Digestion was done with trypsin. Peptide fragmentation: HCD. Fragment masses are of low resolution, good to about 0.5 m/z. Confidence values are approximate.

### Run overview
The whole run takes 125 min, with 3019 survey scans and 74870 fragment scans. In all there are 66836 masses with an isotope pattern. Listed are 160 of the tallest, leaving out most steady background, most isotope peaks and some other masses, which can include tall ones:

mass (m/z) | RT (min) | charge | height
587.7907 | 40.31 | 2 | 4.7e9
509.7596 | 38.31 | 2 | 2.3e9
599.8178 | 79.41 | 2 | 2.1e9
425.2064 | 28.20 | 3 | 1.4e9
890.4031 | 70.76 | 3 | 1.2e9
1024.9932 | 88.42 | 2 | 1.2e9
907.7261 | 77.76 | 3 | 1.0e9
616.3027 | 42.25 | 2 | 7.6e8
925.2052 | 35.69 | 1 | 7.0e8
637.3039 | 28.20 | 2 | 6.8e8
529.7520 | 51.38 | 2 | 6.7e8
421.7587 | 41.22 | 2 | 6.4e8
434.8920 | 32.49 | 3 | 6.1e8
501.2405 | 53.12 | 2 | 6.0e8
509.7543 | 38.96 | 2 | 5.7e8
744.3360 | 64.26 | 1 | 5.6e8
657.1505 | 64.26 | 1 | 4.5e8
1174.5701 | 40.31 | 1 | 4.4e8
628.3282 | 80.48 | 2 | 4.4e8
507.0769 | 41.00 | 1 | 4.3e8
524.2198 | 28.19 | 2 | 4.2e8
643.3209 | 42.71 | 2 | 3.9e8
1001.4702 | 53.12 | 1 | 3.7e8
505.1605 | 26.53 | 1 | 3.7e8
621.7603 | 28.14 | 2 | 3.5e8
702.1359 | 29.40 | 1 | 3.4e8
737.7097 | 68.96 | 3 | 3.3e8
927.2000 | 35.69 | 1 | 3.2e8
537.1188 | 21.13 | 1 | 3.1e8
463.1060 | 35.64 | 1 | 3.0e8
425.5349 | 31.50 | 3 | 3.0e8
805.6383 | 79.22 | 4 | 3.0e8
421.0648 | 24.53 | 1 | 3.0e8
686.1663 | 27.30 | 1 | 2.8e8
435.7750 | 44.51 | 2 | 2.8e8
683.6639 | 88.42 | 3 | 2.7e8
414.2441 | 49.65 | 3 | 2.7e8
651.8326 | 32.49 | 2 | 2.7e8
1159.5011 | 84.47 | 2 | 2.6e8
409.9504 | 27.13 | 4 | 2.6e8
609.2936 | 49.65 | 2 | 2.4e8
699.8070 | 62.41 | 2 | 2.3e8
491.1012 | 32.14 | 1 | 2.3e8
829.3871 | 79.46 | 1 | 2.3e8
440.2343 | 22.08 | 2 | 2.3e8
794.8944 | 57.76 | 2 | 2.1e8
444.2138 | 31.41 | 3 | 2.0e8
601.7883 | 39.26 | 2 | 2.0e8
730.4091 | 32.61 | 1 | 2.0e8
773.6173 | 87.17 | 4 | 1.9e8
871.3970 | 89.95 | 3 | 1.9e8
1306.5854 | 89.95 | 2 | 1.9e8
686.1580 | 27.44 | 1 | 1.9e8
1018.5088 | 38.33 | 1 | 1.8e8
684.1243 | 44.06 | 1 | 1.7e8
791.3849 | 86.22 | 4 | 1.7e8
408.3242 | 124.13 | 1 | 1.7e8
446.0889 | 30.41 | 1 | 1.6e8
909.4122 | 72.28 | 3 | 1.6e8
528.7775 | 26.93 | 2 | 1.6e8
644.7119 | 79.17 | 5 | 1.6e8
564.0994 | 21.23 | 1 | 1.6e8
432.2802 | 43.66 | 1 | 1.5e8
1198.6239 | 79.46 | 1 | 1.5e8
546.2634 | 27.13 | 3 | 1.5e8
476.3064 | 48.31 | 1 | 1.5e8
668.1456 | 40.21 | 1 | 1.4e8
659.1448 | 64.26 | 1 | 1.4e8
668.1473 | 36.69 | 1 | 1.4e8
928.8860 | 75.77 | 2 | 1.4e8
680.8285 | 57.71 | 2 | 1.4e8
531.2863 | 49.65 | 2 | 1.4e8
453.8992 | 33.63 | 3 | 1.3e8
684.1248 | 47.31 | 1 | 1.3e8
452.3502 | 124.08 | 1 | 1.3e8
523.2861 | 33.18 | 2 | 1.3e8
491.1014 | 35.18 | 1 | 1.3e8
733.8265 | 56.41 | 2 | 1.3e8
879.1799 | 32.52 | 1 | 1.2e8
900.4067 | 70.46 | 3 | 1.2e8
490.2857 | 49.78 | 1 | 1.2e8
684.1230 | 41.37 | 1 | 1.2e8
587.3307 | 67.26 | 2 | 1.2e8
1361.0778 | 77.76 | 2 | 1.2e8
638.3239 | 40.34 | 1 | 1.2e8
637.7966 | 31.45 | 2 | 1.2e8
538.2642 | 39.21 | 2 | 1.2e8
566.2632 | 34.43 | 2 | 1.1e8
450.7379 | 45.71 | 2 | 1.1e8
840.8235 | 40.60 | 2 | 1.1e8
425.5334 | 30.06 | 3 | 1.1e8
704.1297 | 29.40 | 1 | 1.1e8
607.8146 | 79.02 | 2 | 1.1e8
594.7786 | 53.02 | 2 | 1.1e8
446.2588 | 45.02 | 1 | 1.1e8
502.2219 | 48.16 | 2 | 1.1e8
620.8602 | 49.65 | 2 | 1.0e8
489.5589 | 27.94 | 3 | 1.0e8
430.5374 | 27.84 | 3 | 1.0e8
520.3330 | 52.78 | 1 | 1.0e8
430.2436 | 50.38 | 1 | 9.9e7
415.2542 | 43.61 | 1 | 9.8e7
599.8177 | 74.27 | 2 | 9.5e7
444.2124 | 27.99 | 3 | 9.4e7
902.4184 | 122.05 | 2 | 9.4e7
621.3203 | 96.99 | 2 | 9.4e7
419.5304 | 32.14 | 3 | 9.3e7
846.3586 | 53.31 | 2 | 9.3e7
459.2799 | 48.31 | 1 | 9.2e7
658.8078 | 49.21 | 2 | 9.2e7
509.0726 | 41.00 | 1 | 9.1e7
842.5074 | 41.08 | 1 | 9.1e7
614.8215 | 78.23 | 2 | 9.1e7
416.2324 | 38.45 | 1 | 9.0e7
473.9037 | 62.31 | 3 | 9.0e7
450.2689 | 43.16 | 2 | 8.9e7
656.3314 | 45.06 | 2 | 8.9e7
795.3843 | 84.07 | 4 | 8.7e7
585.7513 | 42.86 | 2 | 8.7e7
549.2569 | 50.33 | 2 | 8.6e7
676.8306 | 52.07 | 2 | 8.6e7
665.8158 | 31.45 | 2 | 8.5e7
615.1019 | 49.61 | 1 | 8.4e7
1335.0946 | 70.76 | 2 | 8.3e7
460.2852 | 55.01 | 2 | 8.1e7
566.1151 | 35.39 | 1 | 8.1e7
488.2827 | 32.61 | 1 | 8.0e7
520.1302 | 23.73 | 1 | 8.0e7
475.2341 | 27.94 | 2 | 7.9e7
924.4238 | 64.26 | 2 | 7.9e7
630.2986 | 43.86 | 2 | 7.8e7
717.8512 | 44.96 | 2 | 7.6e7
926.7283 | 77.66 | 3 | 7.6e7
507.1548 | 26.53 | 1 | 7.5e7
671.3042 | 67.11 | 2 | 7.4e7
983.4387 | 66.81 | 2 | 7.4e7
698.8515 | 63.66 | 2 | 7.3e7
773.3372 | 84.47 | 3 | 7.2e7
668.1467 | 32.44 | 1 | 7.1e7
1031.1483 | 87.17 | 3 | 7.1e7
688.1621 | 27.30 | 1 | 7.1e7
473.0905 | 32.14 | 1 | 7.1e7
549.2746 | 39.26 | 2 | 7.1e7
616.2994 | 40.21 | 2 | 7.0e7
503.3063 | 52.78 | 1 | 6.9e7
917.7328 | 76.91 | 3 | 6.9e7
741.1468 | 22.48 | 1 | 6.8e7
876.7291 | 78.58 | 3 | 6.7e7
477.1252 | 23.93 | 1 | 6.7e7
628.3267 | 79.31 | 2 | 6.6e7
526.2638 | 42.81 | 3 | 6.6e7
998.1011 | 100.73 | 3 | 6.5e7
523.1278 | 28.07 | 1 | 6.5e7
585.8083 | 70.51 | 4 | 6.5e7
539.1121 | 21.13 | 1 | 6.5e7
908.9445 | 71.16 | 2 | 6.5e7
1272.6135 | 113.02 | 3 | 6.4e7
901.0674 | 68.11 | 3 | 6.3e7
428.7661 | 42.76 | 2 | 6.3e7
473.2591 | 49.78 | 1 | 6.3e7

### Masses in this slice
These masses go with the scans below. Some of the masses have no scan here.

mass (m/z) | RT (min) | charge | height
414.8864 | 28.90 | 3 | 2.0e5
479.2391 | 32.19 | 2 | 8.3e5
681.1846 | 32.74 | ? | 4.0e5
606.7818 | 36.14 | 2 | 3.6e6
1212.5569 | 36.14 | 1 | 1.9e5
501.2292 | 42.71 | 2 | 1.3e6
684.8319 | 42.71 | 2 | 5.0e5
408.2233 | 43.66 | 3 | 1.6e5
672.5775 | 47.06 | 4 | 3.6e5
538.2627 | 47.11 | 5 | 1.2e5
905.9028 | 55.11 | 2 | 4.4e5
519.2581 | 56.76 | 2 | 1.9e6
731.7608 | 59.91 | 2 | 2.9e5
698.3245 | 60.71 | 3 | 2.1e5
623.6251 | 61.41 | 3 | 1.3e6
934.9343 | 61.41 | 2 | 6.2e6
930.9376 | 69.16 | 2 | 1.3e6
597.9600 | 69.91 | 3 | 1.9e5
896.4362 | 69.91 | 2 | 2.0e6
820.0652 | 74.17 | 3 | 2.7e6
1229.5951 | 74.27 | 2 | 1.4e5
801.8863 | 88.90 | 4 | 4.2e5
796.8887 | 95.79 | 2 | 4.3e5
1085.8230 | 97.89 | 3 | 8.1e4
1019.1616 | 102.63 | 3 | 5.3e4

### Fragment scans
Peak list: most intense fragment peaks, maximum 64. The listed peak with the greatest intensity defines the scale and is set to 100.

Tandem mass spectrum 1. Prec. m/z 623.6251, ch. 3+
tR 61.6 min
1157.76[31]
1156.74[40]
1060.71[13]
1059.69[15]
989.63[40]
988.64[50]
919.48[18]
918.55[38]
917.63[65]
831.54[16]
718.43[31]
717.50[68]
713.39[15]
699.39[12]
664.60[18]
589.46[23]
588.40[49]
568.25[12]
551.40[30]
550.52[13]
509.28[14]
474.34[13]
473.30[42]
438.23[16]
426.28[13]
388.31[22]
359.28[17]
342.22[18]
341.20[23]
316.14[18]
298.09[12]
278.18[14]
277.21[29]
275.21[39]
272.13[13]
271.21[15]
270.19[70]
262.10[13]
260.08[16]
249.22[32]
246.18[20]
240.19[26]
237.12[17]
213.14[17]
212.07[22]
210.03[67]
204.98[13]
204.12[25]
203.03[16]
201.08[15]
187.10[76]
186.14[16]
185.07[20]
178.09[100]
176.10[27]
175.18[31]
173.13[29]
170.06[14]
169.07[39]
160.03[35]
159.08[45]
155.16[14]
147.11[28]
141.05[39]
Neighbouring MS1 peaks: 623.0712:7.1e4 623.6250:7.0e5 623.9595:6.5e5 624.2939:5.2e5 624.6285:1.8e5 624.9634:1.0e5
Explained peaks: 175.18 (y1) | 187.10 (b2) | 246.18 (y2) | 316.14 (b3) | 359.28 (y3 or y6(2+)) | 426.28 (b5-H2O) | 473.30 (y4) | 474.34 (y4 M+1) | 588.40 (y5) | 589.46 (y5 M+1) | 713.39 (b8) | 717.50 (y6) | 718.43 (y6 M+1) | 917.63 (y8) | 918.55 (y8 M+1) | 988.64 (y9) | 989.63 (y9 M+1) | 1059.69 (y10) | 1060.71 (y10 M+1) | 1156.74 (y11) | 1157.76 (y11 M+1)
Candidate: GEEGAPGDPAASLEDNLAR, very strong

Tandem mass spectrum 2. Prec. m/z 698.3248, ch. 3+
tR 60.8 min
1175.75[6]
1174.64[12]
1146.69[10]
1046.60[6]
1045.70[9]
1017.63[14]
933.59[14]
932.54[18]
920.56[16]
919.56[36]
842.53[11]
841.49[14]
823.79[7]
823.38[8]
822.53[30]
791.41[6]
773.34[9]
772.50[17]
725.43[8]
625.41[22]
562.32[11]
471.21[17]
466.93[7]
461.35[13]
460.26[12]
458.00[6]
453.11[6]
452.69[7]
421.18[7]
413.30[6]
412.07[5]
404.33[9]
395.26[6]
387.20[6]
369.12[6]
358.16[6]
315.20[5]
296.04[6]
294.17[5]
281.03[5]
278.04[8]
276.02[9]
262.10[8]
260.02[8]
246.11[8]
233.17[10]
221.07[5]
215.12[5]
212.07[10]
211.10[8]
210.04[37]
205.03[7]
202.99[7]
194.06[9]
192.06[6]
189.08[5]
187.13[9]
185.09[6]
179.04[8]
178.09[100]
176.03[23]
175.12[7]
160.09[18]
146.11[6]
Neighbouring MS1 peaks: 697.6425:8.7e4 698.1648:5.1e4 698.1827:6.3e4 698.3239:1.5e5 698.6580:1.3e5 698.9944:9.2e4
Explained peaks: 395.26 (b3-H2O) | 404.33 (y3) | 413.30 (b3) | 460.26 (y8(2+)) | 461.35 (y4) | 466.93 (b7(2+)) | 562.32 (y5) | 625.41 (b5) | 725.43 (y6) | 772.50 (b6) | 773.34 (b6 M+1) | 822.53 (y7) | 823.38 (y7 M+1) | 919.56 (y8) | 920.56 (y8 M+1) | 932.54 (b7) | 1045.70 (b8) | 1046.60 (b8 M+1) | 1174.64 (b9) | 1175.75 (b9 M+1)
Candidate: [Carbamidomethyl]-AQRPDFC[Carbamidomethyl]LEPPYTGPC[Carbamidomethyl]K, moderate

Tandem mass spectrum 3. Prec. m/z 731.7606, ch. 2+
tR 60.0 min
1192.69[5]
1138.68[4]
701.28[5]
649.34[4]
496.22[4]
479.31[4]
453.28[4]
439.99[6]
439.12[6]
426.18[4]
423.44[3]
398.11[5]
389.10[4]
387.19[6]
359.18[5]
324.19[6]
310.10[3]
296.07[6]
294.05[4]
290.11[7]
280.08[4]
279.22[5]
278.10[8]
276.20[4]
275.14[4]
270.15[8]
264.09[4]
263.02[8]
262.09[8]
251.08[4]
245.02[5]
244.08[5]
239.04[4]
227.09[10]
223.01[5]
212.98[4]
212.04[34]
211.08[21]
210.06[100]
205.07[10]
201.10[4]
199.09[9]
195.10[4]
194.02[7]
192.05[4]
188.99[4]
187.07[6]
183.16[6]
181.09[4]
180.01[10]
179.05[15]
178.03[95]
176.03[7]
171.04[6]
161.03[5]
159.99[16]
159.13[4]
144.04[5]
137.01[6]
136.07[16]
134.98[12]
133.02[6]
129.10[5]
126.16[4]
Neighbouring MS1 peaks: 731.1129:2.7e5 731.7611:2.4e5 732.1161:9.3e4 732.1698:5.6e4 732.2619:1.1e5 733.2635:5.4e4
Explained peaks: 136.07 (Imm-Y) | 398.11 (a3) | 426.18 (b3) | 649.34 (y5) | 701.28 (b5)
Candidate: FDYC[Carbamidomethyl]DIPEC[Carbamidomethyl]ED, moderate

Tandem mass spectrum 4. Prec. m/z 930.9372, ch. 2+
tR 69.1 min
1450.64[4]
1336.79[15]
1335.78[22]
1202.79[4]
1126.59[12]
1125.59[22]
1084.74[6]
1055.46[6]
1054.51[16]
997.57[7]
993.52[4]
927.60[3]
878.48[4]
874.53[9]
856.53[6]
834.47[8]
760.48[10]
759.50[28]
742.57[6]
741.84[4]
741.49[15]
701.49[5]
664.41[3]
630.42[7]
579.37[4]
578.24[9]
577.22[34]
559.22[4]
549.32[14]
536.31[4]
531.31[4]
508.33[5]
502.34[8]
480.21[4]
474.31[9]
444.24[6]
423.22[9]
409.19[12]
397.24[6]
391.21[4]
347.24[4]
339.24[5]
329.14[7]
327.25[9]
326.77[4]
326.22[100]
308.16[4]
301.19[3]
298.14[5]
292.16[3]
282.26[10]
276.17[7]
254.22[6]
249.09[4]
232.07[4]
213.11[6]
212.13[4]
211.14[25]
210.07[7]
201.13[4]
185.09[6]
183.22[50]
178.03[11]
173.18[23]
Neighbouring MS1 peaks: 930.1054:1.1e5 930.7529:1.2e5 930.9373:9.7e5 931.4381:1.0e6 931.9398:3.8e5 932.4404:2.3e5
Explained peaks: 173.18 (a2) | 183.22 (b2-H2O) | 201.13 (b2) | 249.09 (y2) | 391.21 (y3-H2O) | 409.19 (y3) | 480.21 (y4) | 508.33 (b5-H2O) | 559.22 (y5-H2O) | 577.22 (y5) | 578.24 (y5 M+1) | 834.47 (y7) | 997.57 (y8) | 1054.51 (y9) | 1055.46 (y9 M+1) | 1125.59 (y10) | 1126.59 (y10 M+1) | 1335.78 (y12) | 1336.79 (y12 M+1) | 1450.64 (y13)
Candidate: SIPLDPIAGYKEPAC[Carbamidomethyl]DD, very strong

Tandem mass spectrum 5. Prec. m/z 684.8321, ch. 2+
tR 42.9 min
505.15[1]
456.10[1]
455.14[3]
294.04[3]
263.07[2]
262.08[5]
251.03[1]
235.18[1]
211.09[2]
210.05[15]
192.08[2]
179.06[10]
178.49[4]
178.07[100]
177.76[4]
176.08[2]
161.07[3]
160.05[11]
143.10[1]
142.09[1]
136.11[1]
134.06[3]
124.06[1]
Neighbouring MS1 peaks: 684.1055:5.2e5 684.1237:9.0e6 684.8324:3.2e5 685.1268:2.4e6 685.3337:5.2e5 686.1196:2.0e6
Explained peaks: 262.08 (y2)
Candidate: YVC[Carbamidomethyl]SQQDILSR, very weak

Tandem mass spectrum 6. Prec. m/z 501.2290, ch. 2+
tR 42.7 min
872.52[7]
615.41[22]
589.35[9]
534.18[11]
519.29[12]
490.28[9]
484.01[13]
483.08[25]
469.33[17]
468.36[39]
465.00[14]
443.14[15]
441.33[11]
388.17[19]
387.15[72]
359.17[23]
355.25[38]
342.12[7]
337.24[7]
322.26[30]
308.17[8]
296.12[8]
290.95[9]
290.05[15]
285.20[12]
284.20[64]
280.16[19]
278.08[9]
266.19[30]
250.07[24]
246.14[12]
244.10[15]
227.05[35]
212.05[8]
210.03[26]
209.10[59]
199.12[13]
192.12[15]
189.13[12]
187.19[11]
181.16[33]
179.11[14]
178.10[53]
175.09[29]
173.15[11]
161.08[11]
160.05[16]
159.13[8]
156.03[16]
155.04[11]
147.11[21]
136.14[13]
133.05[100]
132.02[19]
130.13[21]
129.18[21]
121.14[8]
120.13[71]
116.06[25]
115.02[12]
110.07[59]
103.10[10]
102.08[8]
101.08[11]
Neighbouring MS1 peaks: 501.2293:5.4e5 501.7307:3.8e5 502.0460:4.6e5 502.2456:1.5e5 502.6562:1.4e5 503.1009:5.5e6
Explained peaks: 110.07 (Imm-H) | 120.13 (Imm-F) | 129.18 (y1-H2O) | 130.13 (y1-NH3) | 147.11 (y1) | 199.12 (a2) | 209.10 (b2-H2O) | 227.05 (b2) | 266.19 (y2-H2O) | 284.20 (y2) | 308.17 (y5(2+)) | 337.24 (y3-H2O) | 355.25 (y3) | 359.17 (a3) | 387.15 (b3) | 388.17 (b3 M+1) | 468.36 (y4) | 469.33 (y4 M+1) | 534.18 (b4) | 615.41 (y5) | 872.52 (y7-H2O)
Candidate: [Gln->pyro-Glu]-QDC[Carbamidomethyl]FLAHK, very strong

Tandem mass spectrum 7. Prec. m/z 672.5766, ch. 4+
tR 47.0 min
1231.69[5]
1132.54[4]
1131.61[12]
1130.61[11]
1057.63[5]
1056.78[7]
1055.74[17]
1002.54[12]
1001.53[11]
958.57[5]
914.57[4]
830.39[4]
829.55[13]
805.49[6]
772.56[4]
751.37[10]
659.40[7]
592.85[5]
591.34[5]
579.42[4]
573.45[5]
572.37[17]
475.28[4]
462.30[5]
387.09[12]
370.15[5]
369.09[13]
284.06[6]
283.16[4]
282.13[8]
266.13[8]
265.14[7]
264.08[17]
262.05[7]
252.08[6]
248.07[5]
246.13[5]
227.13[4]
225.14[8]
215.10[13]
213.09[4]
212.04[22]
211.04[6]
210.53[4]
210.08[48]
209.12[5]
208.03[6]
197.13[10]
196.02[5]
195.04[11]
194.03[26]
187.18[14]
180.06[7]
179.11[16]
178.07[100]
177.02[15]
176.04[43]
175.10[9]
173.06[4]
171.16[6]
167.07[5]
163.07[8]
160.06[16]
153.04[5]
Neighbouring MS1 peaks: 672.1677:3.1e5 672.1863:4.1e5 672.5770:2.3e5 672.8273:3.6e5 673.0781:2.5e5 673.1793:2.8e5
Explained peaks: 175.10 (y1) | 210.08 (b4-H2O(2+)) | 215.10 (a2) | 225.14 (b2-H2O) | 282.13 (b3-H2O) | 387.09 (y7(2+)) | 475.28 (y4) | 572.37 (y5) | 573.45 (y5 M+1) | 579.42 (b5-H2O) | 659.40 (y6) | 751.37 (y20(3+)) | 772.56 (y7) | 805.49 (b7-H2O) | 829.55 (y8) | 830.39 (y8 M+1) | 1055.74 (y10) | 1056.78 (y10 M+1)
Candidate: ELGHC[Carbamidomethyl]IIHAENDDKPEGLSPSVNR, strong

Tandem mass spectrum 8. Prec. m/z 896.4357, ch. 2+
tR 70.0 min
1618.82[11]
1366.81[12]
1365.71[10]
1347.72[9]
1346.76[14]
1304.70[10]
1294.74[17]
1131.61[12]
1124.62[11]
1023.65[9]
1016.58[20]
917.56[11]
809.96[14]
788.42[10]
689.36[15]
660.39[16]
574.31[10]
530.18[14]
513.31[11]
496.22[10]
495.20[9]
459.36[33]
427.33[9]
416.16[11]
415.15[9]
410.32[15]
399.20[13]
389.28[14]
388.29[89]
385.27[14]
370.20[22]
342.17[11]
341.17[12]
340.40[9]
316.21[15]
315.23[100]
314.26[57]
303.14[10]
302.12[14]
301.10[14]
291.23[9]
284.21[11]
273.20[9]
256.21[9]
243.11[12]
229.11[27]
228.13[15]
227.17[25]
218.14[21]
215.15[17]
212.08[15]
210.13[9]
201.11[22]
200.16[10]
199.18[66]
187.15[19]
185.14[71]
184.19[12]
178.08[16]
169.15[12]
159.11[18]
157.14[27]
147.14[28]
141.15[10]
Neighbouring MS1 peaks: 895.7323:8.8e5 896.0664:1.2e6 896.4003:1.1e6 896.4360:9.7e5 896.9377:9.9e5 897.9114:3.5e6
Explained peaks: 147.14 (y1) | 157.14 (a2) | 185.14 (b2) | 273.20 (y3-H2O) | 291.23 (y3) | 314.26 (b3) | 370.20 (y4-H2O) | 388.29 (y4) | 389.28 (y4 M+1) | 427.33 (b4) | 459.36 (y5) | 574.31 (y6) | 689.36 (y7) | 788.42 (y8) | 1016.58 (y10) | 1131.61 (y11) | 1294.74 (y12) | 1365.71 (y13)
Candidate: LAELAYDLDVDDAPGSK, very strong

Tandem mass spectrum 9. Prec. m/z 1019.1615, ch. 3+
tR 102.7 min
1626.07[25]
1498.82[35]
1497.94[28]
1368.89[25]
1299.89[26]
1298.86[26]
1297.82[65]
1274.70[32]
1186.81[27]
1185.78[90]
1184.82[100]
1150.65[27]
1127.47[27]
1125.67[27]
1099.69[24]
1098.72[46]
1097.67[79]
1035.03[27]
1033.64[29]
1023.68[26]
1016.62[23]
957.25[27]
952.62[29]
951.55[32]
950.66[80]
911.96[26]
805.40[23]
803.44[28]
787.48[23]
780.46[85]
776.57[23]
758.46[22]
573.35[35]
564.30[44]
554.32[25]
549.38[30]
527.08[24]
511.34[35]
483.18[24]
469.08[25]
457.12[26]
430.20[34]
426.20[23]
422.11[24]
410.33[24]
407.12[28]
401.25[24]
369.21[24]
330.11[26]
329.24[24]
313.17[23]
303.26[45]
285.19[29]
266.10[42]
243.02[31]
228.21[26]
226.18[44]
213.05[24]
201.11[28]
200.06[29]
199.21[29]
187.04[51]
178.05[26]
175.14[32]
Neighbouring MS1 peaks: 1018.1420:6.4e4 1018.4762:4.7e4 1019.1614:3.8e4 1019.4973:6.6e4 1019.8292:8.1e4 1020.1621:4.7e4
Explained peaks: 175.14 (y1) | 228.21 (b3) | 285.19 (y2-H2O) | 303.26 (y2) | 549.38 (y9(2+)) | 564.30 (y4) | 573.35 (b11(2+)) | 780.46 (y6) | 803.44 (b8) | 950.66 (y8) | 951.55 (y8 M+1) | 1016.62 (b10) | 1097.67 (y9) | 1098.72 (y9 M+1) | 1127.47 (y20(2+) or b11-H2O) | 1184.82 (y10 or y21(2+)) | 1274.70 (b12) | 1297.82 (y11) | 1298.86 (y11 M+1) | 1368.89 (y12) | 1497.94 (y13) | 1626.07 (y14)
Candidate: LGGLM[Oxidation]EADVNEEGVQEALSFAVSEFNKR, very strong

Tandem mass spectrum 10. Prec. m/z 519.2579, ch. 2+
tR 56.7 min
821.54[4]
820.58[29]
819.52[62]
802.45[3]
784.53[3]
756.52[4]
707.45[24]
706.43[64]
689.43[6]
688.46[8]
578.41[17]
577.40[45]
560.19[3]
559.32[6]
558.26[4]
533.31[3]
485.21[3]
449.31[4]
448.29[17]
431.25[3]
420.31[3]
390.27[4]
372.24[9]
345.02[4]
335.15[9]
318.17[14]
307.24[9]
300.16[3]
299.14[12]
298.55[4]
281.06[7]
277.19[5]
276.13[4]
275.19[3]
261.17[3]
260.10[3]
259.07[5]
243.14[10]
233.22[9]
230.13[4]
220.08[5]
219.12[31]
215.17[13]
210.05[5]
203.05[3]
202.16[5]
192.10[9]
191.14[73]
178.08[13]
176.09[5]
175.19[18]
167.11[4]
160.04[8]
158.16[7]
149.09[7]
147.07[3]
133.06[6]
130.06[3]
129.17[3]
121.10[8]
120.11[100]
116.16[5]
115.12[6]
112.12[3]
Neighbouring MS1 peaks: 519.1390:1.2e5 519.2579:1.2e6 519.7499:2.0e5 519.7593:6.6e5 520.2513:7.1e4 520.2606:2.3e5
Explained peaks: 120.11 (Imm-F) | 158.16 (y1-NH3) | 175.19 (y1) | 191.14 (a2) | 219.12 (b2) | 318.17 (y2-NH3) | 335.15 (y2) | 431.25 (y3-NH3) | 448.29 (y3) | 449.31 (y3 M+1) | 559.32 (y4-H2O) | 577.40 (y4) | 578.41 (y4 M+1) | 688.46 (y5-H2O) | 706.43 (y5) | 707.45 (y5 M+1) | 802.45 (y6-NH3) | 819.52 (y6) | 820.58 (y6 M+1)
Candidate: AFLEEIC[Carbamidomethyl]R, very strong

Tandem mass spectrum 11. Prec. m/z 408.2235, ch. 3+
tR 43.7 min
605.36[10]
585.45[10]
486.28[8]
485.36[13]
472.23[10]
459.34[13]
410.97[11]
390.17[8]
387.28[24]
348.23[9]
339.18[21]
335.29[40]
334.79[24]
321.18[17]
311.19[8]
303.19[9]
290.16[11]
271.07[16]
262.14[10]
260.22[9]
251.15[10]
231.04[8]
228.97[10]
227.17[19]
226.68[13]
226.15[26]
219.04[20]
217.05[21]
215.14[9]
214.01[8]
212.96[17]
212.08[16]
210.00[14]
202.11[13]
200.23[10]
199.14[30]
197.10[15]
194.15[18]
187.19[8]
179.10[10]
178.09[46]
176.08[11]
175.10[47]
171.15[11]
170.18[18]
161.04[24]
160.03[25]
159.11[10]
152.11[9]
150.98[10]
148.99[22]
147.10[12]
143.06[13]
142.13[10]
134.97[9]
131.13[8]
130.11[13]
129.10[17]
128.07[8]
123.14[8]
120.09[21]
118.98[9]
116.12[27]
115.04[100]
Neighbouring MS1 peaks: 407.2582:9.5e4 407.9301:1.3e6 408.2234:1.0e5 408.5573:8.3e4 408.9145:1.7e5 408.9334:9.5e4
Explained peaks: 175.10 (y1) | 202.11 (b2) | 290.16 (y2) | 311.19 (a3) | 339.18 (b3) | 387.28 (y3)
Candidate: NSHLLGLTPDR, strong

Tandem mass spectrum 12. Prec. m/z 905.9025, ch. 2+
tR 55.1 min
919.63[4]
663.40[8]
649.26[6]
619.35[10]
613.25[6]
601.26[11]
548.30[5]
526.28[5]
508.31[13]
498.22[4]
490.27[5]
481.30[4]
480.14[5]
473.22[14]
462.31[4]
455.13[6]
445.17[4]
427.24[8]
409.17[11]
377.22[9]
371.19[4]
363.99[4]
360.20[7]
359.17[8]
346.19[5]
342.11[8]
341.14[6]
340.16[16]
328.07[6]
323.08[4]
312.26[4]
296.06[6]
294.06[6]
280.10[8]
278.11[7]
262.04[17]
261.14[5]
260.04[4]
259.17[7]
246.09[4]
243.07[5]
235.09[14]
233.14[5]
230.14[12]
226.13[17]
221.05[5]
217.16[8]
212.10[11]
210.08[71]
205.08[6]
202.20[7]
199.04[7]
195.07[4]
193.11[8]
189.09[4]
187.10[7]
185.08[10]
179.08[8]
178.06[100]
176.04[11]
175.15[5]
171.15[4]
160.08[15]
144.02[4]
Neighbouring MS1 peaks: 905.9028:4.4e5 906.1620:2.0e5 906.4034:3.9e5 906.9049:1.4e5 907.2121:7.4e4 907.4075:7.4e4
Explained peaks: 202.20 (a2) | 212.10 (b2-H2O) | 217.16 (y2-H2O) | 230.14 (b2) | 235.09 (y2) | 346.19 (y3-H2O) | 359.17 (b3-H2O) | 377.22 (b3) | 462.31 (a4) | 473.22 (b4-NH3) | 490.27 (b4) | 601.26 (b5-H2O) | 619.35 (b5) | 649.26 (y6-H2O)
Candidate: QTFLEPQNSVSSEETD, strong

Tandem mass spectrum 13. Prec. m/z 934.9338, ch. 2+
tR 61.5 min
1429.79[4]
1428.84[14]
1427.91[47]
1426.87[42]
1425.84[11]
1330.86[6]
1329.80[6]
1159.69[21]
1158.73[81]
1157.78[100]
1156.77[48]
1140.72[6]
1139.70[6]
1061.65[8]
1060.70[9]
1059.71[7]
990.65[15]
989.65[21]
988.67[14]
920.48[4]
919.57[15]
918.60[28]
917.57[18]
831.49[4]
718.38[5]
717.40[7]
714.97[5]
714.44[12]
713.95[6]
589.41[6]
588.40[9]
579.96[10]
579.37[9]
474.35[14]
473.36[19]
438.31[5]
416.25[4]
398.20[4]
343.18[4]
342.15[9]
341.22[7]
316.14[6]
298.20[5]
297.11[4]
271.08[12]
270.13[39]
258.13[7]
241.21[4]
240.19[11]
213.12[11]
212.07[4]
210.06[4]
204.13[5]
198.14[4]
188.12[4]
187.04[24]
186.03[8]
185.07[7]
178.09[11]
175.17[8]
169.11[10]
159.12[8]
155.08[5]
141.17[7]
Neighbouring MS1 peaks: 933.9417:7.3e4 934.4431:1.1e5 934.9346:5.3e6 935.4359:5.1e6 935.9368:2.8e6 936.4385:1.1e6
Same neutral mass as scan 1, in a different charge state and at about the same time. Shared peaks include scan 1's y1, y4, y5, y6, y8, y9, y10 and y11.
Explained peaks: 159.12 (a2) | 169.11 (b2-H2O) | 175.17 (y1) | 187.04 (b2) | 298.20 (b3-H2O) | 316.14 (b3) | 416.25 (a5) | 473.36 (y4) | 588.40 (y5) | 717.40 (y6) | 917.57 (y8) | 988.67 (y9) | 1059.71 (y10) | 1139.70 (y11-NH3) | 1156.77 (y11) | 1425.84 (y14)
Candidate: GEEGAPGDPAASLEDNLAR, very strong

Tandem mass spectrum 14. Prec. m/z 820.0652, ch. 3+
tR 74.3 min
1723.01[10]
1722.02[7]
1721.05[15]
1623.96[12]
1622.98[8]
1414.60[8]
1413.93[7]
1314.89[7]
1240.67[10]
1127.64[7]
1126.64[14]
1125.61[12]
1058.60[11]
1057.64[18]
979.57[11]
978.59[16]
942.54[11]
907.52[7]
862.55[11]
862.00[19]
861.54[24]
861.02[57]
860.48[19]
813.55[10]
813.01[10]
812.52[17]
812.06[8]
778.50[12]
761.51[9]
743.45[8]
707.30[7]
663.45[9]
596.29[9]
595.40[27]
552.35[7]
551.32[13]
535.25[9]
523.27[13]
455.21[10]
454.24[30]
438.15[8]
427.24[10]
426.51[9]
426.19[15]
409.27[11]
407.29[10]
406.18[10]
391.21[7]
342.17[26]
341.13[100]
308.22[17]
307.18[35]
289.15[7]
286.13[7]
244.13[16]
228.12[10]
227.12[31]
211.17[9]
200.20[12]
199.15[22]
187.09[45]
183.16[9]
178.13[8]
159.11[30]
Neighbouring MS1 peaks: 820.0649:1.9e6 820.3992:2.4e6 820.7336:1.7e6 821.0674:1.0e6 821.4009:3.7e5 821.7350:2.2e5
Explained peaks: 159.11 (a2) | 187.09 (b2) | 286.13 (b3) | 289.15 (y2-H2O) | 307.18 (y2) | 406.18 (y3) | 438.15 (y11(3+)) | 454.24 (y7(2+)) | 535.25 (y4) | 663.45 (y5) | 707.30 (y12(2+)) | 761.51 (y6-NH3) | 778.50 (y6) | 812.06 (y14(2+)) | 860.48 (y15(2+)) | 907.52 (y7) | 978.59 (y8) | 979.57 (y8 M+1) | 1125.61 (y9) | 1240.67 (y10) | 1622.98 (y14)
Candidate: DAVPENLPPLTADFAEDKEVC[Carbamidomethyl]K, very strong

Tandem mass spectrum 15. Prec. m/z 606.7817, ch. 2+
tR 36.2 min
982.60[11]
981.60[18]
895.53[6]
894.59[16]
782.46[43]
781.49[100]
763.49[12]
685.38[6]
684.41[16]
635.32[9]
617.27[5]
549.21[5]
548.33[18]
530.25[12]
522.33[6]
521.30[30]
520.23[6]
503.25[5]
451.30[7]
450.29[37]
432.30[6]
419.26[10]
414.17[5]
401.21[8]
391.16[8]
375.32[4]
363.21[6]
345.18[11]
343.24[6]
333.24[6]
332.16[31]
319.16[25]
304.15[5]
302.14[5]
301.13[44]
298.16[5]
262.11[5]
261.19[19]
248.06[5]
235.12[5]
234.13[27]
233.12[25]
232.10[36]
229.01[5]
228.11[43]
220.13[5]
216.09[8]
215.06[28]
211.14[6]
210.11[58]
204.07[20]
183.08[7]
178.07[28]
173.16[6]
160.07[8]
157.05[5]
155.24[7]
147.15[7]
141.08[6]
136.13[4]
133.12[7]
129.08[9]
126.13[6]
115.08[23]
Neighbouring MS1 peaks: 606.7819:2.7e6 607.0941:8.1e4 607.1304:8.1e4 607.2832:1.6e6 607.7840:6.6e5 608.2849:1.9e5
Explained peaks: 129.08 (y1-H2O) | 136.13 (Imm-Y) | 147.15 (y1) | 204.07 (a2) | 232.10 (b2) | 234.13 (y2) | 261.19 (y5(2+)) | 301.13 (b3-H2O) | 319.16 (b3) | 345.18 (y3-H2O) | 363.21 (y3) | 414.17 (b4-H2O) | 450.29 (y4) | 451.30 (y4 M+1) | 503.25 (y5-H2O) | 521.30 (y5) | 522.33 (y5 M+1) | 684.41 (y6) | 685.38 (y6 M+1) | 763.49 (b7) | 781.49 (y7) | 782.46 (y7 M+1) | 894.59 (y8) | 895.53 (y8 M+1) | 981.60 (y9) | 982.60 (y9 M+1)
Candidate: AC[Carbamidomethyl]SLPYASESK, very strong

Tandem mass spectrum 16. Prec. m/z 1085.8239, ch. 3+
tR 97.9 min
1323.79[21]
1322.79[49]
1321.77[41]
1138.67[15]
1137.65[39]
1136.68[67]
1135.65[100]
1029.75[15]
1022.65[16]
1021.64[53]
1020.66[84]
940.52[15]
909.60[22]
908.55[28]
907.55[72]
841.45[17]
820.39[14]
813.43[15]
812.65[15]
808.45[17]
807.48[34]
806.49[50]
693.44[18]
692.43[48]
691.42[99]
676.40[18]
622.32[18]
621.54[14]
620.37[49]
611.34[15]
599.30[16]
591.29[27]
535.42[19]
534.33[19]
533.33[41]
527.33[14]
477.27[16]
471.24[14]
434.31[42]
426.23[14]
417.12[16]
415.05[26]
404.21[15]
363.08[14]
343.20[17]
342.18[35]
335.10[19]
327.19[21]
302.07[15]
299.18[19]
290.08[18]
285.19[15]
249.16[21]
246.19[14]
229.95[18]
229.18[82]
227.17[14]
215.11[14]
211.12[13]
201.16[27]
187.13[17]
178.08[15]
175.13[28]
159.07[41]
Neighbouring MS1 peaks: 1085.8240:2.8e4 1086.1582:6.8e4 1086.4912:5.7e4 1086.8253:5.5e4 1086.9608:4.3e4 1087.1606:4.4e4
Explained peaks: 159.07 (Imm-W) | 175.13 (y1) | 201.16 (a2) | 211.12 (b2-H2O) | 229.18 (b2) | 335.10 (y2) | 342.18 (b3) | 434.31 (y3) | 533.33 (y4) | 534.33 (y4 M+1) | 620.37 (y5) | 621.54 (y5 M+1) | 691.42 (y6) | 692.43 (y6 M+1) | 806.49 (y7) | 907.55 (y8) | 908.55 (y8 M+1) | 940.52 (b8) | 1020.66 (y9) | 1021.64 (y9 M+1) | 1135.65 (y10) | 1136.68 (y10 M+1) | 1321.77 (y11)
Candidate: VEIYYSGQWGTVC[Carbamidomethyl]ENM[Oxidation]WDLTDASVVC[Carbamidomethyl]R as its M+1 isotope, strong

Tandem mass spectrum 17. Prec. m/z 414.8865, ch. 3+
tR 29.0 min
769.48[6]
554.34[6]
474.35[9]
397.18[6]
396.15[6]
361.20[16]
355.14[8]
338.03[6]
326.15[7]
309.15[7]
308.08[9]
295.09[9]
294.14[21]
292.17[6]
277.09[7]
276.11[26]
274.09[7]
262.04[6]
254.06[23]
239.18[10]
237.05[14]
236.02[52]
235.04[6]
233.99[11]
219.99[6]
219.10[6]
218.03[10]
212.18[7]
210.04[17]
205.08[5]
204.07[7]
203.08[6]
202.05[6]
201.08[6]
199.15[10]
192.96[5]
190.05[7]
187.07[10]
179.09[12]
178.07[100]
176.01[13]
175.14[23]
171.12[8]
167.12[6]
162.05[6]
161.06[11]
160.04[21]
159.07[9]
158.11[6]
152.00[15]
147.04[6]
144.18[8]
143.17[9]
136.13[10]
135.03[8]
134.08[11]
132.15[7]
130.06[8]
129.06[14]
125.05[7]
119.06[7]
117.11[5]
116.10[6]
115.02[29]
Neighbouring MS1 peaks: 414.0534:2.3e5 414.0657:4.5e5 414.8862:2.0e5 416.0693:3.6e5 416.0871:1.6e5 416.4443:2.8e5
Explained peaks: 158.11 (y1-NH3) | 171.12 (a2) | 175.14 (y1) | 178.07 (b3(2+)) | 199.15 (b2) | 355.14 (b3) | 361.20 (y3) | 396.15 (y7(2+)) | 474.35 (y4) | 769.48 (b7)
Candidate: VVRPDSDLGER, very strong

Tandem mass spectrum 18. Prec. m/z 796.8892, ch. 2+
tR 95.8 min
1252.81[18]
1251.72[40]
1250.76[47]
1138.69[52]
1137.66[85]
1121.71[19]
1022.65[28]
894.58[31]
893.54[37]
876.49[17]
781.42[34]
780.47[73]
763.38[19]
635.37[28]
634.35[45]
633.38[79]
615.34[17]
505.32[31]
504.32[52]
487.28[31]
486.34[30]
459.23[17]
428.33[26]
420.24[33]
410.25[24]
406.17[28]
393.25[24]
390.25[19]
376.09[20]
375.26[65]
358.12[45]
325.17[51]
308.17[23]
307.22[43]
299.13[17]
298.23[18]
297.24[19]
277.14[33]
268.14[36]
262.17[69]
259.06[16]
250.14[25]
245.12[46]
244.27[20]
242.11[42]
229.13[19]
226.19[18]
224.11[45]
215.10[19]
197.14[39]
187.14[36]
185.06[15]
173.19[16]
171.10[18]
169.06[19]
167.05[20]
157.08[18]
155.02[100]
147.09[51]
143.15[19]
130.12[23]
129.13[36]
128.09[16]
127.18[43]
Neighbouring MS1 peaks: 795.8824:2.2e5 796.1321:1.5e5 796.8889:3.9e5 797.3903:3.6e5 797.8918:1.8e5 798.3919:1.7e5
Explained peaks: 127.18 (a2) | 129.13 (y1-H2O) | 147.09 (y1) | 155.02 (b2) | 224.11 (b3-H2O) | 242.11 (b3) | 244.27 (y2-H2O) | 262.17 (y2) | 325.17 (b4-H2O) | 375.26 (y3) | 376.09 (y3 M+1) | 428.33 (a5) | 504.32 (y4) | 615.34 (y5-H2O) | 633.38 (y5) | 763.38 (y6-NH3) | 780.47 (y6) | 781.42 (y6 M+1) | 876.49 (y7-NH3) | 893.54 (y7) | 1022.65 (y8) | 1137.66 (y9) | 1138.69 (y9 M+1) | 1250.76 (y10) | 1251.72 (y10 M+1)
Candidate: GPSTLDELFEELDK, very strong

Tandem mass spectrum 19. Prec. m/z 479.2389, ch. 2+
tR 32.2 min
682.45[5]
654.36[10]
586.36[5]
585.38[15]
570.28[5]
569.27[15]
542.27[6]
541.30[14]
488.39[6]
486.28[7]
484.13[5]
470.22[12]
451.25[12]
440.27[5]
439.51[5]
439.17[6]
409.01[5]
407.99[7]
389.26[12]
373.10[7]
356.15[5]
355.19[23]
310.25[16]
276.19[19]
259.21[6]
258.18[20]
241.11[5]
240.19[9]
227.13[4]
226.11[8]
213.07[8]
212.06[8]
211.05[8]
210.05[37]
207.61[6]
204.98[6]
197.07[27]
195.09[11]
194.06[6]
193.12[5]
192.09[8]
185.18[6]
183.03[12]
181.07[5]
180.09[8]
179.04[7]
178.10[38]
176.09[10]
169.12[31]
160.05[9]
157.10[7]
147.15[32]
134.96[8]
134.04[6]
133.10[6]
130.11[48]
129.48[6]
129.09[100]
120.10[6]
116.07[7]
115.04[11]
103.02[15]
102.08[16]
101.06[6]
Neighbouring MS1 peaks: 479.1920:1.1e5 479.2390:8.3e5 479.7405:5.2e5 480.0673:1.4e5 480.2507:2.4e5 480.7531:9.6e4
Explained peaks: 129.09 (y1-H2O) | 147.15 (y1) | 210.05 (b2-H2O) | 258.18 (y2-H2O) | 276.19 (y2) | 439.17 (y3) | 470.22 (precursor-H2O(2+)) | 654.36 (a5) | 682.45 (b5)
Candidate: NIQYYEK, very weak; alternatively QVEMPPEK, very weak
Another sequence also explains some of the peaks.

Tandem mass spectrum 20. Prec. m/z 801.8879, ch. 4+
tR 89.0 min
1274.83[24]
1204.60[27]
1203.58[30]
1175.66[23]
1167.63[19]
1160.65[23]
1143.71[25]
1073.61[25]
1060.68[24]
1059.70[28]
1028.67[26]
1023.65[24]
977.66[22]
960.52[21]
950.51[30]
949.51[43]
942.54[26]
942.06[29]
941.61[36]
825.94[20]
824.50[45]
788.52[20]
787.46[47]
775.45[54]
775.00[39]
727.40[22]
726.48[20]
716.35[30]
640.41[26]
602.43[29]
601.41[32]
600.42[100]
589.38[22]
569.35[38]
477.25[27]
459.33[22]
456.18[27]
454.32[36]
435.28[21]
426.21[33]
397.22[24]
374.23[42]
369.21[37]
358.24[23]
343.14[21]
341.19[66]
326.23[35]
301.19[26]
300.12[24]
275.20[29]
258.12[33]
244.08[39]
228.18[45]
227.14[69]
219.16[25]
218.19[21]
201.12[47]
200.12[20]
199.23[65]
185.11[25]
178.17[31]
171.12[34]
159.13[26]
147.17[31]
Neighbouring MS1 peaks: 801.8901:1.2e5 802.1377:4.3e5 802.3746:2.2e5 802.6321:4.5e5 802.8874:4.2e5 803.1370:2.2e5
Explained peaks: 147.17 (y1) | 199.23 (a2) | 227.14 (b2) | 258.12 (y2-NH3) | 275.20 (y2) | 341.19 (b3) | 374.23 (y3) | 454.32 (b4) | 569.35 (b5) | 600.42 (y5) | 601.41 (y5 M+1) | 727.40 (b7) | 775.00 (y14(2+)) | 824.50 (y15(2+)) | 941.61 (y17(2+)) | 1059.70 (y10) | 1060.68 (y10 M+1) | 1073.61 (b19(2+) or b10) | 1160.65 (b11)
Candidate: LLNLDGTC[Carbamidomethyl]ADSYSFVFARDPSGFAPEVQK, very strong

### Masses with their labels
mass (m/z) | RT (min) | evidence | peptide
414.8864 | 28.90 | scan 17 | VVRPDSDLGER
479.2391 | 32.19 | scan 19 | NIQYYEK (only a guess)
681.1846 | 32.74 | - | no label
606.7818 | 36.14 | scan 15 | AC[Carbamidomethyl]SLPYASESK
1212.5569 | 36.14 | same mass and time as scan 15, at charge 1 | AC[Carbamidomethyl]SLPYASESK
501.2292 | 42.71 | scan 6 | [Gln->pyro-Glu]-QDC[Carbamidomethyl]FLAHK
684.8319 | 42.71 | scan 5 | YVC[Carbamidomethyl]SQQDILSR (only a guess)
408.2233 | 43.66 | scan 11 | NSHLLGLTPDR
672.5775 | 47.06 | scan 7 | ELGHC[Carbamidomethyl]IIHAENDDKPEGLSPSVNR
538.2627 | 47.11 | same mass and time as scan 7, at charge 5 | ELGHC[Carbamidomethyl]IIHAENDDKPEGLSPSVNR
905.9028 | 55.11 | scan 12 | QTFLEPQNSVSSEETD
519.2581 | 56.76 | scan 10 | AFLEEIC[Carbamidomethyl]R
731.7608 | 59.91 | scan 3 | FDYC[Carbamidomethyl]DIPEC[Carbamidomethyl]ED (uncertain)
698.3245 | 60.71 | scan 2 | [Carbamidomethyl]-AQRPDFC[Carbamidomethyl]LEPPYTGPC[Carbamidomethyl]K (uncertain)
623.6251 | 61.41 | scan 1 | GEEGAPGDPAASLEDNLAR
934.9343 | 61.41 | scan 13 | GEEGAPGDPAASLEDNLAR
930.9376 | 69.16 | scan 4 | SIPLDPIAGYKEPAC[Carbamidomethyl]DD
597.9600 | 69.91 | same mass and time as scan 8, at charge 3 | LAELAYDLDVDDAPGSK
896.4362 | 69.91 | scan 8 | LAELAYDLDVDDAPGSK
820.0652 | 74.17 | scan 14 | DAVPENLPPLTADFAEDKEVC[Carbamidomethyl]K
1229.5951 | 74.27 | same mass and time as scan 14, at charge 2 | DAVPENLPPLTADFAEDKEVC[Carbamidomethyl]K
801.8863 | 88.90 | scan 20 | LLNLDGTC[Carbamidomethyl]ADSYSFVFARDPSGFAPEVQK
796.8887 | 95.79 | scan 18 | GPSTLDELFEELDK
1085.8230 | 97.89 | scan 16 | VEIYYSGQWGTVC[Carbamidomethyl]ENM[Oxidation]WDLTDASVVC[Carbamidomethyl]R as its M+1 isotope
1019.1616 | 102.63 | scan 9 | LGGLM[Oxidation]EADVNEEGVQEALSFAVSEFNKR